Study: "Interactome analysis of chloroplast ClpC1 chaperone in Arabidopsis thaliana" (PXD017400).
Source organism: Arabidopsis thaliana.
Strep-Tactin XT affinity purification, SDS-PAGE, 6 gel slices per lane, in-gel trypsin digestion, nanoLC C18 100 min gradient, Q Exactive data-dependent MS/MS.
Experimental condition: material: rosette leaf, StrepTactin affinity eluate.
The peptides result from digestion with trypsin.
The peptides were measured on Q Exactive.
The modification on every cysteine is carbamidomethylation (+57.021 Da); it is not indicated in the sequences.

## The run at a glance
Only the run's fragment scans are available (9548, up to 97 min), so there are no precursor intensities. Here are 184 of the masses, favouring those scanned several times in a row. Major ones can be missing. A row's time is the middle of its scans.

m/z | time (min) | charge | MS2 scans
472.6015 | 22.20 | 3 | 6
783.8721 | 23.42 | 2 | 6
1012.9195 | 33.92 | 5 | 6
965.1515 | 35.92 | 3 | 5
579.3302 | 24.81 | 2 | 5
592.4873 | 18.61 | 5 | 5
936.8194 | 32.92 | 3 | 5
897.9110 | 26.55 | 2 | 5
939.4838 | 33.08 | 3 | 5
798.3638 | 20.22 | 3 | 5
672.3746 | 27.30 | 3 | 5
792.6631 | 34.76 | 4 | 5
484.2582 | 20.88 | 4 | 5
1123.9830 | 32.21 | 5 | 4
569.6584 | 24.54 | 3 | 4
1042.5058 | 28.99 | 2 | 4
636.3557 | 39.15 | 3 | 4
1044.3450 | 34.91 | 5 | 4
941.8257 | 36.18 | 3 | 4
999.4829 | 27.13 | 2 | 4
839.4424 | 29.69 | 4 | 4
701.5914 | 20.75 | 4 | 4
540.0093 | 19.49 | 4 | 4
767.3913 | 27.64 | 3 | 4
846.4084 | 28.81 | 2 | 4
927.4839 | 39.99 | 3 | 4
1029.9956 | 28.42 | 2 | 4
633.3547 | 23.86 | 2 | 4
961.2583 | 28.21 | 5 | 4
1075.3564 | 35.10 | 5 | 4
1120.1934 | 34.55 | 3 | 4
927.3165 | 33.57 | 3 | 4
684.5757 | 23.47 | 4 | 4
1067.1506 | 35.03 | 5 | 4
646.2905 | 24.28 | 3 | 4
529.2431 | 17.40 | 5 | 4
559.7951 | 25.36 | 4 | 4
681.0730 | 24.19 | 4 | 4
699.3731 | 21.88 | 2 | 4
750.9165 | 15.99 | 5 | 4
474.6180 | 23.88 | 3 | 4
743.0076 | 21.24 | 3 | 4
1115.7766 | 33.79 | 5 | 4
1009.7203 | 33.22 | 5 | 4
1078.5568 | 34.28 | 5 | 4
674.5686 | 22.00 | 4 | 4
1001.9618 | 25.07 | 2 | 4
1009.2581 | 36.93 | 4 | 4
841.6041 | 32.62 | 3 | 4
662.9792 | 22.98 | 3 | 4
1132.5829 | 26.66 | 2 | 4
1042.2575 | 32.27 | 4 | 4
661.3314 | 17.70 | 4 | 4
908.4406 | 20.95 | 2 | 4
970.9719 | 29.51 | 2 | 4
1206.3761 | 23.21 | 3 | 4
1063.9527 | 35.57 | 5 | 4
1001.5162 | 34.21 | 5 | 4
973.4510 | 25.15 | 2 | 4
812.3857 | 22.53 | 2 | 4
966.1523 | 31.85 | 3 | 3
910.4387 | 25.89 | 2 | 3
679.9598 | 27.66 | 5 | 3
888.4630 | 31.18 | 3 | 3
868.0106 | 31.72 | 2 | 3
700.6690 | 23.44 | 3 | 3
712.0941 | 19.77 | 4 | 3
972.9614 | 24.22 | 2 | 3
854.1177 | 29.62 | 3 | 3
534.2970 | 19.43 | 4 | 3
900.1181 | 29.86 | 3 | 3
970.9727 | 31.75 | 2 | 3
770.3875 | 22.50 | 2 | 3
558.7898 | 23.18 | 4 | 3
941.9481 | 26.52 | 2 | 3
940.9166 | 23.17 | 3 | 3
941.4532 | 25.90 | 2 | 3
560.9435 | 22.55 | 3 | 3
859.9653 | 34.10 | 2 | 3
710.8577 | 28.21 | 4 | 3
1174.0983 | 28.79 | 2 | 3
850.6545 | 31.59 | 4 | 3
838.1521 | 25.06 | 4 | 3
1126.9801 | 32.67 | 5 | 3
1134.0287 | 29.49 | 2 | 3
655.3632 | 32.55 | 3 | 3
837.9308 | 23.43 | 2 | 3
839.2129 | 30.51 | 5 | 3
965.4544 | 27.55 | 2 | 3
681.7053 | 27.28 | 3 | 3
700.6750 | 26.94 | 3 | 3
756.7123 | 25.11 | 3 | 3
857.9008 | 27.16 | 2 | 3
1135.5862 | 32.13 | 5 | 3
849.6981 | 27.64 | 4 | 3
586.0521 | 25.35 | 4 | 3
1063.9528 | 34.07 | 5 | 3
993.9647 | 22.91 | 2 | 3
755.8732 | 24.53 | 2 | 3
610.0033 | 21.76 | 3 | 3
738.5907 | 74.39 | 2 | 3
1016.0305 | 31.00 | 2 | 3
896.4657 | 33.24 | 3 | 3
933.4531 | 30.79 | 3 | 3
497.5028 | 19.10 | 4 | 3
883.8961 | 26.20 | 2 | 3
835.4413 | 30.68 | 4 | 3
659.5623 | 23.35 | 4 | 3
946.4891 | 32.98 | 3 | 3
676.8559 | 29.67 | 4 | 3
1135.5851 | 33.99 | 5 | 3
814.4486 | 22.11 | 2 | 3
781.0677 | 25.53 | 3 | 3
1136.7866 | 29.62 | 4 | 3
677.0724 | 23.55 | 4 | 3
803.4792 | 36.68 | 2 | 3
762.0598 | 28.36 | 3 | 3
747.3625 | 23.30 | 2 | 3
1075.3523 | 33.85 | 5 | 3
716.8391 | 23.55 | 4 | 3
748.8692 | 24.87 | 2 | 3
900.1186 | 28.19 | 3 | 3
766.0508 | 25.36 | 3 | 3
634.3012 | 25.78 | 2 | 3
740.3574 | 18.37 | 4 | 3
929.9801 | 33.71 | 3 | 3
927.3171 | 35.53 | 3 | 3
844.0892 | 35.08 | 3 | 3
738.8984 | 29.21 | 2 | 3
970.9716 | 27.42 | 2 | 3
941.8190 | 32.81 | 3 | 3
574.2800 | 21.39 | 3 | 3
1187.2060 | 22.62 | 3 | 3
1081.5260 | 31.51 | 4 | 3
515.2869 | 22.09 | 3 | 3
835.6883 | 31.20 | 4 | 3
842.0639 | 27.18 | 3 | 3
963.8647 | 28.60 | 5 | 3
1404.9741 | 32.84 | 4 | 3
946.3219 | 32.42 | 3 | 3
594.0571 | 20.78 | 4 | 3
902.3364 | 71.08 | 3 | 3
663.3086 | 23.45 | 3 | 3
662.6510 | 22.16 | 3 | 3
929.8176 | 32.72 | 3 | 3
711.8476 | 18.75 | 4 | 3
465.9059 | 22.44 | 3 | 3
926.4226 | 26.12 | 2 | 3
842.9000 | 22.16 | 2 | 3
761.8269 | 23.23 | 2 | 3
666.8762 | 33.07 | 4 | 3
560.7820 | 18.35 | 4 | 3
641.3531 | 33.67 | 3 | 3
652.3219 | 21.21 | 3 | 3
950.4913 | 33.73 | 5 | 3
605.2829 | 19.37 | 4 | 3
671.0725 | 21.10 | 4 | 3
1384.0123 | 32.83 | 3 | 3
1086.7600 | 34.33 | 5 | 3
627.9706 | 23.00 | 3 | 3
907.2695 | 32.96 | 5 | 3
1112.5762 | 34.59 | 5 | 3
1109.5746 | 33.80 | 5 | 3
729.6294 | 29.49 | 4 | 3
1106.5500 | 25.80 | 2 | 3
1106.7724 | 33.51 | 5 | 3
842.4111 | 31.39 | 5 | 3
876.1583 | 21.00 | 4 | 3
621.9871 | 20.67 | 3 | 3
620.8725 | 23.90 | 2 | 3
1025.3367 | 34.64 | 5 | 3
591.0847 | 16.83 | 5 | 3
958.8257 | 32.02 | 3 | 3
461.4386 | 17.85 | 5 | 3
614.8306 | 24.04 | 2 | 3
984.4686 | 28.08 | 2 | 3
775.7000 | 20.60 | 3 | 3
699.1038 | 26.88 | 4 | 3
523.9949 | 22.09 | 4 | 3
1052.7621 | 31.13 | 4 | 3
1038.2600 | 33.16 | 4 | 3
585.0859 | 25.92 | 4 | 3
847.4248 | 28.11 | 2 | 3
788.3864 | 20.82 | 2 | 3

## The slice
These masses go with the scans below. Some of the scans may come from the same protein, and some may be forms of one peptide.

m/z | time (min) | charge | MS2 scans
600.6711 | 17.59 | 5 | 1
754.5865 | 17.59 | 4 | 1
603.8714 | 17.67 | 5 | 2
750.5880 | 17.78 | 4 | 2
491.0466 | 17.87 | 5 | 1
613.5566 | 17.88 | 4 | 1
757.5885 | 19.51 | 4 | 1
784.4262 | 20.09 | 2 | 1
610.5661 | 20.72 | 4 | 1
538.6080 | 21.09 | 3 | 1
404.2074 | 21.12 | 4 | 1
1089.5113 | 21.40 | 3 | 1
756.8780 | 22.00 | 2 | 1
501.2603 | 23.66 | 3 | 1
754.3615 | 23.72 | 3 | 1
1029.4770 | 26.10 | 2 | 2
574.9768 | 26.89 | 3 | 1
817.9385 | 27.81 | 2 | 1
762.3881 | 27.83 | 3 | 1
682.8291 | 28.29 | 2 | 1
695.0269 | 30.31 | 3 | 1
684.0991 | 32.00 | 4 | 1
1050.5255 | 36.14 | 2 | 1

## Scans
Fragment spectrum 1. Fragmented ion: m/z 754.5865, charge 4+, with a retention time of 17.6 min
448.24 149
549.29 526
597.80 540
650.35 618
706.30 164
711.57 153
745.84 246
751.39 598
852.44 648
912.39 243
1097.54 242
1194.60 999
Best hit: HTFGM[Oxidation]ATEEEDKEHYPGSTTTTTATTR
Match confidence: 0.90
Source protein: Late embryogenesis abundant protein 29 (LEA29, Q9LW12)
Ions assigned: y4 (448.24); y5 (549.29); y12++ (597.80); y6 (650.35); y7 (751.39); y8 (852.44); y11 (1097.54); y12 (1194.60)

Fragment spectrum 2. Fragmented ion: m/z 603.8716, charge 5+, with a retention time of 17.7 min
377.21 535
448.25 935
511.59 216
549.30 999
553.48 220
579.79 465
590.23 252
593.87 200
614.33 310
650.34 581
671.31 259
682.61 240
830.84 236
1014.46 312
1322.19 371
The same neutral mass as scan 1, at another charge and at about the same time. The peaks in common include scan 1's y4, y5 and y6.
Best hit: HTFGM[Oxidation]ATEEEDKEHYPGSTTTTTATTR
Match confidence: 0.60
Source protein: Late embryogenesis abundant protein 29 (LEA29, Q9LW12), if the peptide is right
Ions assigned: y3 (377.21); y4 (448.25); y5 (549.30); b5 (590.23); y6 (650.34)

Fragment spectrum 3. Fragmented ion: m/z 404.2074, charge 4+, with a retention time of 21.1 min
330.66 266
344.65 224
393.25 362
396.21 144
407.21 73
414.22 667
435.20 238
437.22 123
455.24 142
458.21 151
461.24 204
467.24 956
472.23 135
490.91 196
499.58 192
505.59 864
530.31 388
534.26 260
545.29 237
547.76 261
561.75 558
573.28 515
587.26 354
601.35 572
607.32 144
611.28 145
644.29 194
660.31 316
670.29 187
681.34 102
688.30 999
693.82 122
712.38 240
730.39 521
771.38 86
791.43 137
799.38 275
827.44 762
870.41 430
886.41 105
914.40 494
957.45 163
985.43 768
Best hit: VDWRETPEAHVFK
Match confidence: 0.99
Source protein: 17.4 kDa class I heat shock protein (HSP17.4A, P19036) (or a close relative)
Ions assigned: y3 (393.25); y7++ (414.22); internal PEAH (435.20); internal AHVF (455.24); internal DWR (458.21); y11+++ (467.24); y12+++ (505.59); y4 (530.31); internal WRET (573.28); y5 (601.35); y10++ (607.32); b10++ (611.28); y6-H2O (712.38); y6 (730.39); y7 (827.44)

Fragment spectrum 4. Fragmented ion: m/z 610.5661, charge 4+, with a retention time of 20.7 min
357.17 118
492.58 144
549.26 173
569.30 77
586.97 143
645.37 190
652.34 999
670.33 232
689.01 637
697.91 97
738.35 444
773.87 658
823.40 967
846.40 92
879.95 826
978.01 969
Best hit: LNEQPVIVAHSENTFDGSGIRR
Match confidence: 0.90
Source protein: EF-hand domain-containing protein (AXX17_At4g44130, A0A178V2T0)
Ions assigned: b3 (357.17); y13+++ (492.58); y15+++ (549.26); y16+++ (586.97); y6 (645.37); y18+++ (652.34); y13++ (738.35); y14++ (773.87); y15++ (823.40); y16++ (879.95); y18++ (978.01)

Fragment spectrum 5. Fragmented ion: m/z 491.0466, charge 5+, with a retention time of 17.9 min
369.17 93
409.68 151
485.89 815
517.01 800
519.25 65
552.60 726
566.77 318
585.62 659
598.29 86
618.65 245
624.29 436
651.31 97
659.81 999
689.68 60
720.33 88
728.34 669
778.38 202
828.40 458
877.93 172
Best hit: ELGSPNVVTVHADVSKPDDCRR
Match confidence: 0.90
Source protein: 11-beta-hydroxysteroid dehydrogenase 1A (HSD1, P0DKC5)
Ions assigned: b4-H2O (369.17); y6++ (409.68); y12+++ (485.89); y14+++ (552.60); y9++ (566.77); y15+++ (585.62); b6 (598.29); y16+++ (618.65); y10++ (624.29); y11++ (659.81); y12++ (728.34); y14++ (828.40); y15++ (877.93)

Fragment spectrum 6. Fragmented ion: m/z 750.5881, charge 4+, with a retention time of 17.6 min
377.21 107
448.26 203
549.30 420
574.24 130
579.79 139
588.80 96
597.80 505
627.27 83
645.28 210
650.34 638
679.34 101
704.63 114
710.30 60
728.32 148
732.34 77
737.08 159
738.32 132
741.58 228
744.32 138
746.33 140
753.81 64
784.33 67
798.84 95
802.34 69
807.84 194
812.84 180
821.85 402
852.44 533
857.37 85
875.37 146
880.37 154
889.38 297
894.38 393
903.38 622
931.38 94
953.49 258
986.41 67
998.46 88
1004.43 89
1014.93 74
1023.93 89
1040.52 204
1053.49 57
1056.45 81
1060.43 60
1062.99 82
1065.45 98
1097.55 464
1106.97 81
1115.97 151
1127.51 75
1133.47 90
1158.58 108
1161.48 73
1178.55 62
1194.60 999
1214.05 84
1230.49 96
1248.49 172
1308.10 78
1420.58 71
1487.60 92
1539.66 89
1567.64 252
Relative to scan 1, the neutral mass is about 15.99 Da lighter. Recurring here: that scan's y5, y6, y8, y11, y12 and y12++.
Best hit: HTFGMATEEEDKEHYPGSTTTTTATTR
Match confidence: 0.99
Source protein: Late embryogenesis abundant protein 29 (LEA29, Q9LW12)
Ions assigned: y3 (377.21); y4 (448.26); y5 (549.30); b5 (574.24); y12-H2O++ (588.80); y12++ (597.80); b6-H2O (627.27); b6 (645.28); y6 (650.34); y13++ (679.34); b7-H2O (728.32); b13-H2O++ (744.32); b7 (746.33); b14-H2O++ (812.84); b14++ (821.85); y8 (852.44); b8-H2O (857.37); b8 (875.37); b15-H2O++ (894.38); b15++ (903.38); y9 (953.49); b9-H2O (986.41); y18++ (998.46); b9 (1004.43); b18-H2O++ (1014.93); b18++ (1023.93); y10 (1040.52); y19++ (1062.99); b19-H2O++ (1065.45); y11 (1097.55); b20-H2O++ (1115.97); y20++ (1127.51); b10 (1133.47); y12 (1194.60); b11-H2O (1230.49); b11 (1248.49); b13-H2O (1487.60)

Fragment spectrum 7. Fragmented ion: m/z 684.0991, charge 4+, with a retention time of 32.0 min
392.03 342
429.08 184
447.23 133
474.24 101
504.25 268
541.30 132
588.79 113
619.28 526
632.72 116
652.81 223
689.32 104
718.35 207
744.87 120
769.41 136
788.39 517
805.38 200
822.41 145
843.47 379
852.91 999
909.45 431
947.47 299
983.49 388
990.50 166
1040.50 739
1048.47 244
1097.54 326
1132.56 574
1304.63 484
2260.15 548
Best hit: AGEVIALDFIESAIQKNESVN[Deamidated]GHYK
Match confidence: 0.99
Source protein: Phosphoethanolamine N-methyltransferase 2 (NMT2, Q944H0)
Ions assigned: internal ALDF (447.23); y4 (504.25); b6 (541.30); y10++ (588.79); y5 (619.28); y11++ (652.81); y6 (718.35); y13++ (744.87); b8 (769.41); y14++ (788.39); y7 (805.38); b16++ (843.47); y15++ (852.91); y16++ (909.45); y18++ (1040.50); y9 (1048.47); y20++ (1132.56); y11 (1304.63)

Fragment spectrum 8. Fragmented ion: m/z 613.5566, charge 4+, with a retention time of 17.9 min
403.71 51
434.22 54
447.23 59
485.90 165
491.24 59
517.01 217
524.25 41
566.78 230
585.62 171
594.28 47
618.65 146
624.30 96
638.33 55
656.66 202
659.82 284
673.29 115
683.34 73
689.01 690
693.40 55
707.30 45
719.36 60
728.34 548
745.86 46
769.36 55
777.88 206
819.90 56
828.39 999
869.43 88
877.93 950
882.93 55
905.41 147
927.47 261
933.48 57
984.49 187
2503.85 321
The same neutral mass as scan 5, in a different charge state and at about the same time. The peaks in common include scan 5's y10++, y11++, y12++, y12+++, y14++, y15++, y15+++ and y16+++.
Best hit: ELGSPNVVTVHADVSKPDDCRR
Match confidence: 0.99
Source protein: 11-beta-hydroxysteroid dehydrogenase 1A (HSD1, P0DKC5)
Ions assigned: y12+++ (485.90); y3 (491.24); y9++ (566.78); y15+++ (585.62); y16+++ (618.65); y10++ (624.30); y17+++ (656.66); y11++ (659.82); y18+++ (689.01); y12++ (728.34); y13-NH3++ (769.36); y13++ (777.88); y14-NH3++ (819.90); y14++ (828.39); y15-NH3++ (869.43); y15++ (877.93); y16++ (927.47); y17++ (984.49)

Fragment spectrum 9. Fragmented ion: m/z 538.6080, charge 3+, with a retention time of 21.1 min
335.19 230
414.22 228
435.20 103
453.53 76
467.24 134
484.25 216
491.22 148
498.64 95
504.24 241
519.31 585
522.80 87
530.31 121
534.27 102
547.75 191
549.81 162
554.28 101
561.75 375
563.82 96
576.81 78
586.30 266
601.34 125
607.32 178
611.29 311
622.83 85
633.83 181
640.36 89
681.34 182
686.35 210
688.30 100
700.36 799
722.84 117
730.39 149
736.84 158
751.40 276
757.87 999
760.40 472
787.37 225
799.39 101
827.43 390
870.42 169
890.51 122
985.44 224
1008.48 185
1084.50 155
The same neutral mass as scan 3, at another charge and at about the same time. The peaks in common include that scan's b10++, y4, y5, y6, y7, y7++ and y10++.
Best hit: VDWRETPEAHVFK
Match confidence: 0.99
Source protein: 17.4 kDa class I heat shock protein (HSP17.4A, P19036) (or a close relative)
Ions assigned: y7++ (414.22); internal RETP (484.25); y4 (530.31); internal PEAHV (534.27); y5 (601.34); y10++ (607.32); b10++ (611.29); y11++ (700.36); y6 (730.39); y12++ (757.87); b6 (787.37); y7 (827.43); b9 (1084.50)

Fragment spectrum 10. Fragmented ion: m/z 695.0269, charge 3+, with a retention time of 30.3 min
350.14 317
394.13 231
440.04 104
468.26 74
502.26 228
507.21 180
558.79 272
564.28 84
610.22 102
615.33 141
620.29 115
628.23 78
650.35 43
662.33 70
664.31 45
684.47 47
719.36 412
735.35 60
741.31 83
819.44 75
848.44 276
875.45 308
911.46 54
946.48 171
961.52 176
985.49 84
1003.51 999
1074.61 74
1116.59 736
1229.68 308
Best hit: SFDYDLIIIGAGVGGHGAALH
Match confidence: 0.99
Source protein: Dihydrolipoyl dehydrogenase 2, chloroplastic (LPD2, F4JLP5) (or a close relative)
Ions assigned: b3 (350.14); internal DYD (394.13); y5 (468.26); y12++ (502.26); internal DYDL (507.21); y13++ (558.79); b5-H2O (610.22); y14++ (615.33); b5 (628.23); y7 (662.33); y8 (719.36); b6 (741.31); y10 (875.45); y11 (946.48); y12 (1003.51); y13 (1116.59); y14 (1229.68)

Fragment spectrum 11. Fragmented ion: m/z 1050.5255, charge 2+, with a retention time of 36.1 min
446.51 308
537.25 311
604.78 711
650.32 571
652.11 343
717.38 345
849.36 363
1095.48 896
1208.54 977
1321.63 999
Best hit: NVGHEISENDLLQLFQPF
Match confidence: 0.80
Source protein: Polypyrimidine tract-binding protein homolog 3 (At1g43190, Q6ICX4), if the peptide is right
Ions assigned: b5 (537.25); b11++ (604.78); b6 (650.32); b8-NH3 (849.36); b10 (1095.48); b11 (1208.54); b12 (1321.63)

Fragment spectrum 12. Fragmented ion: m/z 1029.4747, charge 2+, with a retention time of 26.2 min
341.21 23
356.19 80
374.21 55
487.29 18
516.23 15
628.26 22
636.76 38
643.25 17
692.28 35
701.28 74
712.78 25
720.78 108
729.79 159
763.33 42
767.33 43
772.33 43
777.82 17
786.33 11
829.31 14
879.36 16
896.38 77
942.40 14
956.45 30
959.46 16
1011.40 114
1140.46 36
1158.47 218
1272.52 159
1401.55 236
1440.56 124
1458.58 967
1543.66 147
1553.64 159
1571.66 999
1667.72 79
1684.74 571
Best hit: DATEVNHEDFNEGIIQVQ
Match confidence: 0.99
Source protein: 26S proteasome regulatory subunit 6A homolog A (RPT5A, Q9SEI2) (or a close relative)
Ions assigned: y4 (487.29); b5 (516.23); b11++ (636.76); b12-H2O++ (692.28); b12++ (701.28); b13-H2O++ (720.78); b13++ (729.79); b7 (767.33); b14-NH3++ (777.82); b14++ (786.33); b8 (896.38); b17++ (956.45); b9 (1011.40); b10-H2O (1140.46); b10 (1158.47); b11 (1272.52); b12 (1401.55); b13-H2O (1440.56); b13 (1458.58); a14 (1543.66); b14-H2O (1553.64); b14 (1571.66); b15-NH3 (1667.72); b15 (1684.74)

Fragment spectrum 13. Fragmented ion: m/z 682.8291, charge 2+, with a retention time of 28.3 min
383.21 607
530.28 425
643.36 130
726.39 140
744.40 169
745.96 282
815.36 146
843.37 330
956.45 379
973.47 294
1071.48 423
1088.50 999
Best hit: YLDGPDPGFVER
Match confidence: 0.80
Source protein: F1K23.12 (Q9SHQ0), if the peptide is right
Ions assigned: b8 (815.36); y9-NH3 (956.45); y9 (973.47); y10-NH3 (1071.48); y10 (1088.50)

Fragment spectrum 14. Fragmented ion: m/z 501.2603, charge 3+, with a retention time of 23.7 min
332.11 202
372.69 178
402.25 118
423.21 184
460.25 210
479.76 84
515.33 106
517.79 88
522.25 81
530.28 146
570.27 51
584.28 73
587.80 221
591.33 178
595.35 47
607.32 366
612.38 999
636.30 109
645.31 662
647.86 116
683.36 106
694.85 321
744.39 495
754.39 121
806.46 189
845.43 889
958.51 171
Best hit: IVDDTITHFGRLD
Match confidence: 0.99
Source protein: 11-beta-hydroxysteroid dehydrogenase 1A (HSD1, P0DKC5)
Ions assigned: internal DDT (332.11); y6++ (372.69); y7++ (423.21); y4 (460.25); y8++ (479.76); y9++ (530.28); y10++ (587.80); y5 (607.32); y11-H2O++ (636.30); y11++ (645.31); y12++ (694.85); y6 (744.39); y7 (845.43); y8 (958.51)

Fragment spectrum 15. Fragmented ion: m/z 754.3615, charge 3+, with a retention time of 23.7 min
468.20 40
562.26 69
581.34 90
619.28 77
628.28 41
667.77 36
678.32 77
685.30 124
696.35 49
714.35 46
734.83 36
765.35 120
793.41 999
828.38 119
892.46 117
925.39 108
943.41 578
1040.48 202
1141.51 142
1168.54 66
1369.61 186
Best hit: NDVVREDDPTNNVPDSIFSK
Match confidence: 0.90
Source protein: Phenylalanine--tRNA ligase, chloroplastic/mitochondrial (At3g58140, Q94K73)
Ions assigned: b10-H2O++ (562.26); y5 (581.34); b11-H2O++ (619.28); b11++ (628.28); b12++ (685.30); y6 (696.35); b13++ (734.83); y7 (793.41); b7 (828.38); y8 (892.46); b8-H2O (925.39); b8 (943.41); b9 (1040.48); b10 (1141.51); b12 (1369.61)

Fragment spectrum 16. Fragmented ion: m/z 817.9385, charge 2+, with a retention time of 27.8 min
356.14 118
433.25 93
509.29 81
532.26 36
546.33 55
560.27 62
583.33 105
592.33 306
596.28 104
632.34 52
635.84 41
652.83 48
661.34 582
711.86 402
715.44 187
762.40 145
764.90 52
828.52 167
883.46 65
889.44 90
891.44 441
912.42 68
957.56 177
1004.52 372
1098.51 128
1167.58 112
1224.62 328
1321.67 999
Best hit: IVTPGYIESELTQGK
Match confidence: 0.99
Source protein: 11-beta-hydroxysteroid dehydrogenase 1A (HSD1, P0DKC5)
Ions assigned: y4 (433.25); y5 (546.33); y12-NH3++ (652.83); y12++ (661.34); y13++ (711.86); y7 (762.40); y8 (891.44); y9 (1004.52); y10 (1167.58); y11 (1224.62); y12 (1321.67)

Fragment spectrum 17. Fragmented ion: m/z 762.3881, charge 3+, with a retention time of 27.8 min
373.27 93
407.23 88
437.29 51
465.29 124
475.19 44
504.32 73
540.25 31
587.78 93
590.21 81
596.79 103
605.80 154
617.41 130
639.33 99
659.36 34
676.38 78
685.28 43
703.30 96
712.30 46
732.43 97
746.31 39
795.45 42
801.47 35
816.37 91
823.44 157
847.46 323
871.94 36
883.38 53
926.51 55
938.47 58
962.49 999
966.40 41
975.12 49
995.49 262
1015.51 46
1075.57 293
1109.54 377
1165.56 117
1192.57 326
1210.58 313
Best hit: VEESSMPVLHTLDIRDCRK
Match confidence: 0.30
Source protein: Probable disease resistance protein RDL6 (RDL6, P0DI18), if the peptide is right
Ions assigned: b11-H2O++ (596.79); b11++ (605.80); y6 (847.46); y7 (962.49); y8 (1075.57); b10 (1109.54); b11-H2O (1192.57); b11 (1210.58)
Probably co-isolated: IITHPNFNGNTLDNDIMLIK (3+, m/z 761.73): b4 (465.29); y4 (504.32); y5 (617.41); y6 (732.43)

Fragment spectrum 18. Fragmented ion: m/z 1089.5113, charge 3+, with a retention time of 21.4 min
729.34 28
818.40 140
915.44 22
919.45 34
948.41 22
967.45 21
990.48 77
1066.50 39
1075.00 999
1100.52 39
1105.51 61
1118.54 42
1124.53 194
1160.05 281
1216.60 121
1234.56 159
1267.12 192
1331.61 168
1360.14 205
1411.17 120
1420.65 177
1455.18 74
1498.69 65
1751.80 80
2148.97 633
Best hit: GSGASSTGETLAVPTEASDKSVEDATPSAEATSR
Match confidence: 0.90
Source protein: Flocculation protein (DUF1296) (At3g07660, Q0WUY5)
Ions assigned: y8 (818.40); y9 (919.45); b11 (948.41); b21++ (967.45); y10 (990.48); y21++ (1075.00); b13-H2O (1100.52); y11 (1105.51); b13 (1118.54); y22++ (1124.53); y23++ (1160.05); y24++ (1216.60); y12 (1234.56); y25++ (1267.12); y27++ (1360.14); y14 (1420.65); b17-H2O (1498.69); y21 (2148.97)

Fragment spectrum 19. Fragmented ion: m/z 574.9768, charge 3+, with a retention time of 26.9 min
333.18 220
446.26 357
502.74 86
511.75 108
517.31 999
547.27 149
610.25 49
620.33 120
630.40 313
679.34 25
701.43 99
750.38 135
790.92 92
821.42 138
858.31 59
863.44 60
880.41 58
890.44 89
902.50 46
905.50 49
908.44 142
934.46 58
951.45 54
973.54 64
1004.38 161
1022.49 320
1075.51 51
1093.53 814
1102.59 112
Best hit: AADLIHEASNAIALGTR
Match confidence: 0.99
Source protein: Dihydrolipoyl dehydrogenase 2, chloroplastic (LPD2, F4JLP5) (or a close relative)
Ions assigned: b10-H2O++ (502.74); b10++ (511.75); y5 (517.31); b11++ (547.27); y12++ (620.33); y6 (630.40); y7 (701.43); b7 (750.38); y15++ (790.92); b8 (821.42); b9-H2O (890.44); y9 (902.50); b9 (908.44); y10 (973.54); b10 (1022.49); b11-H2O (1075.51); b11 (1093.53); y11 (1102.59)

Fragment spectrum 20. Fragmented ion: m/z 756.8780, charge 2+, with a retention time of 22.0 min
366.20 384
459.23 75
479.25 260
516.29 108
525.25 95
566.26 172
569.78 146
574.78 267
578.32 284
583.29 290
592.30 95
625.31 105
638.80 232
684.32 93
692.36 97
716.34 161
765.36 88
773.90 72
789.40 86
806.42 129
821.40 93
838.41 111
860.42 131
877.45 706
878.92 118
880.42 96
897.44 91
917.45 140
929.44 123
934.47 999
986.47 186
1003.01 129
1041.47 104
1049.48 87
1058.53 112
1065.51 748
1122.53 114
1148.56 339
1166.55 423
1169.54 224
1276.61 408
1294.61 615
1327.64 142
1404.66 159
Best hit: LDHLVNNAGMTQIS
Match confidence: 0.99
Source protein: 11-beta-hydroxysteroid dehydrogenase 1A (HSD1, P0DKC5)
Ions assigned: b9-NH3++ (459.23); b4 (479.25); b11-H2O++ (574.78); b5 (578.32); b12-H2O++ (638.80); b6 (692.36); b7-NH3 (789.40); b7 (806.42); b8-NH3 (860.42); b8 (877.45); b9-NH3 (917.45); b9 (934.47); b10 (1065.51); b11-H2O (1148.56); b11 (1166.55); b12-H2O (1276.61); b12 (1294.61)

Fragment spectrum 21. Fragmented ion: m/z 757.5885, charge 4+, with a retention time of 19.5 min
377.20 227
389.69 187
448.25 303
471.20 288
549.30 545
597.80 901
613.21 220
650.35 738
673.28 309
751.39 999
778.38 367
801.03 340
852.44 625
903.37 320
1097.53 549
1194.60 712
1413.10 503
Best hit: [Formyl]-HTFGMATEEEDKEHYPGSTTTTTATTR
Match confidence: 0.35
Source protein: Late embryogenesis abundant protein 29 (LEA29, Q9LW12), if the peptide is right
Ions assigned: y4 (448.25); b4 (471.20); y5 (549.30); y12++ (597.80); y6 (650.35); b6 (673.28); y7 (751.39); y8 (852.44); b8 (903.37); y11 (1097.53); y12 (1194.60)

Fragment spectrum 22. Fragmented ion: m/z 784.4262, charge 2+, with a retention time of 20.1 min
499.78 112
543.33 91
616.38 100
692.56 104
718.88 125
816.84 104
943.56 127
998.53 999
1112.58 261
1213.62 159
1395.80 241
Best hit: IIGATNPAASEPGTIR
Match confidence: 0.90
Source protein: Nucleoside diphosphate kinase 1 (NDK1, P39207)
Ions assigned: y10++ (499.78); y5 (543.33); y15-H2O++ (718.88); y10 (998.53); y11 (1112.58); y12 (1213.62)

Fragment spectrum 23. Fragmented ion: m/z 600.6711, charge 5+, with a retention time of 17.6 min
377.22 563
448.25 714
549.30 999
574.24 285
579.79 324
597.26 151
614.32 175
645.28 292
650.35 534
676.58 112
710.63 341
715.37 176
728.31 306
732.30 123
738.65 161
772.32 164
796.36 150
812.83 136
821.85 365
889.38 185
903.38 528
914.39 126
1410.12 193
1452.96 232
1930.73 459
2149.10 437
Same neutral mass as scan 6, at another charge and at about the same time. Shared peaks include that scan's b5, b6, b14++, b15++, y3, y4, y5 and y6.
Best hit: HTFGMATEEEDKEHYPGSTTTTTATTR
Match confidence: 0.90
Source protein: Late embryogenesis abundant protein 29 (LEA29, Q9LW12)
Ions assigned: y3 (377.22); y4 (448.25); y5 (549.30); b5 (574.24); parent-NH3^5 (597.26); b6 (645.28); y6 (650.35); b7-H2O (728.31); b14-H2O++ (812.83); b14++ (821.85); b15++ (903.38)

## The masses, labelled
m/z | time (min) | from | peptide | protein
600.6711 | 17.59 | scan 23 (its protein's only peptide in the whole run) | HTFGMATEEEDKEHYPGSTTTTTATTR | LEA29 (rests on one peptide)
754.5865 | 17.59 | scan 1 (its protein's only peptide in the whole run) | HTFGM[Oxidation]ATEEEDKEHYPGSTTTTTATTR | LEA29 (rests on one peptide)
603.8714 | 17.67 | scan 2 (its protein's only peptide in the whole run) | HTFGM[Oxidation]ATEEEDKEHYPGSTTTTTATTR (uncertain) | LEA29, if the peptide is right (rests on one peptide)
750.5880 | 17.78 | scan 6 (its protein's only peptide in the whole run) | HTFGMATEEEDKEHYPGSTTTTTATTR | LEA29 (rests on one peptide)
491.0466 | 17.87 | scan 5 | ELGSPNVVTVHADVSKPDDCRR | HSD1
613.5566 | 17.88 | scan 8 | ELGSPNVVTVHADVSKPDDCRR | HSD1
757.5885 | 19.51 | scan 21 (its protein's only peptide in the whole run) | [Formyl]-HTFGMATEEEDKEHYPGSTTTTTATTR (only a guess) | LEA29, if the peptide is right (rests on one peptide)
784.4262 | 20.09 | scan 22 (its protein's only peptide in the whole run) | IIGATNPAASEPGTIR | NDK1 (rests on one peptide)
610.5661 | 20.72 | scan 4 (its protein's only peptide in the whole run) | LNEQPVIVAHSENTFDGSGIRR | EF-hand domain-containing protein (A0A178V2T0) (rests on one peptide)
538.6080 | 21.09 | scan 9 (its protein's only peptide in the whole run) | VDWRETPEAHVFK | HSP17.4A (or a close relative) (rests on one peptide)
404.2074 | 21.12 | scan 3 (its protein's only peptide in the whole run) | VDWRETPEAHVFK | HSP17.4A (or a close relative) (rests on one peptide)
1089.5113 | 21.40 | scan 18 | GSGASSTGETLAVPTEASDKSVEDATPSAEATSR | Flocculation protein (DUF1296) (Q0WUY5)
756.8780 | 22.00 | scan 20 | LDHLVNNAGMTQIS | HSD1
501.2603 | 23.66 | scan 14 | IVDDTITHFGRLD | HSD1
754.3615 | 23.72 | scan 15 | NDVVREDDPTNNVPDSIFSK | At3g58140
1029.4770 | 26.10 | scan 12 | DATEVNHEDFNEGIIQVQ | RPT5A (or a close relative)
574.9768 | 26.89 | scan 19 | AADLIHEASNAIALGTR | LPD2 (or a close relative)
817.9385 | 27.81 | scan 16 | IVTPGYIESELTQGK | HSD1
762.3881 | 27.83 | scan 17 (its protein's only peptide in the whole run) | VEESSMPVLHTLDIRDCRK (only a guess) | RDL6, if the peptide is right (rests on one peptide)
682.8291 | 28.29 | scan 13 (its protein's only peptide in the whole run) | YLDGPDPGFVER (uncertain) | F1K23.12 (Q9SHQ0), if the peptide is right (rests on one peptide)
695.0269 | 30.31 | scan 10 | SFDYDLIIIGAGVGGHGAALH | LPD2 (or a close relative)
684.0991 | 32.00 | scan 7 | AGEVIALDFIESAIQKNESVN[Deamidated]GHYK | NMT2
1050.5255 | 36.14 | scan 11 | NVGHEISENDLLQLFQPF (uncertain) | At1g43190, if the peptide is right

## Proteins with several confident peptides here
- Scans 5, 8, 14, 16 and 20: 4 peptides of 11-beta-hydroxysteroid dehydrogenase 1A (HSD1, P0DKC5). These scans cover residues 93-139 and 223-237 of its 349 residues.
- Scans 10 and 19: 2 peptides of Dihydrolipoyl dehydrogenase 2, chloroplastic (LPD2, F4JLP5). These scans cover residues 82-102 and 509-525 of its 567 residues. Each could also come from a close relative.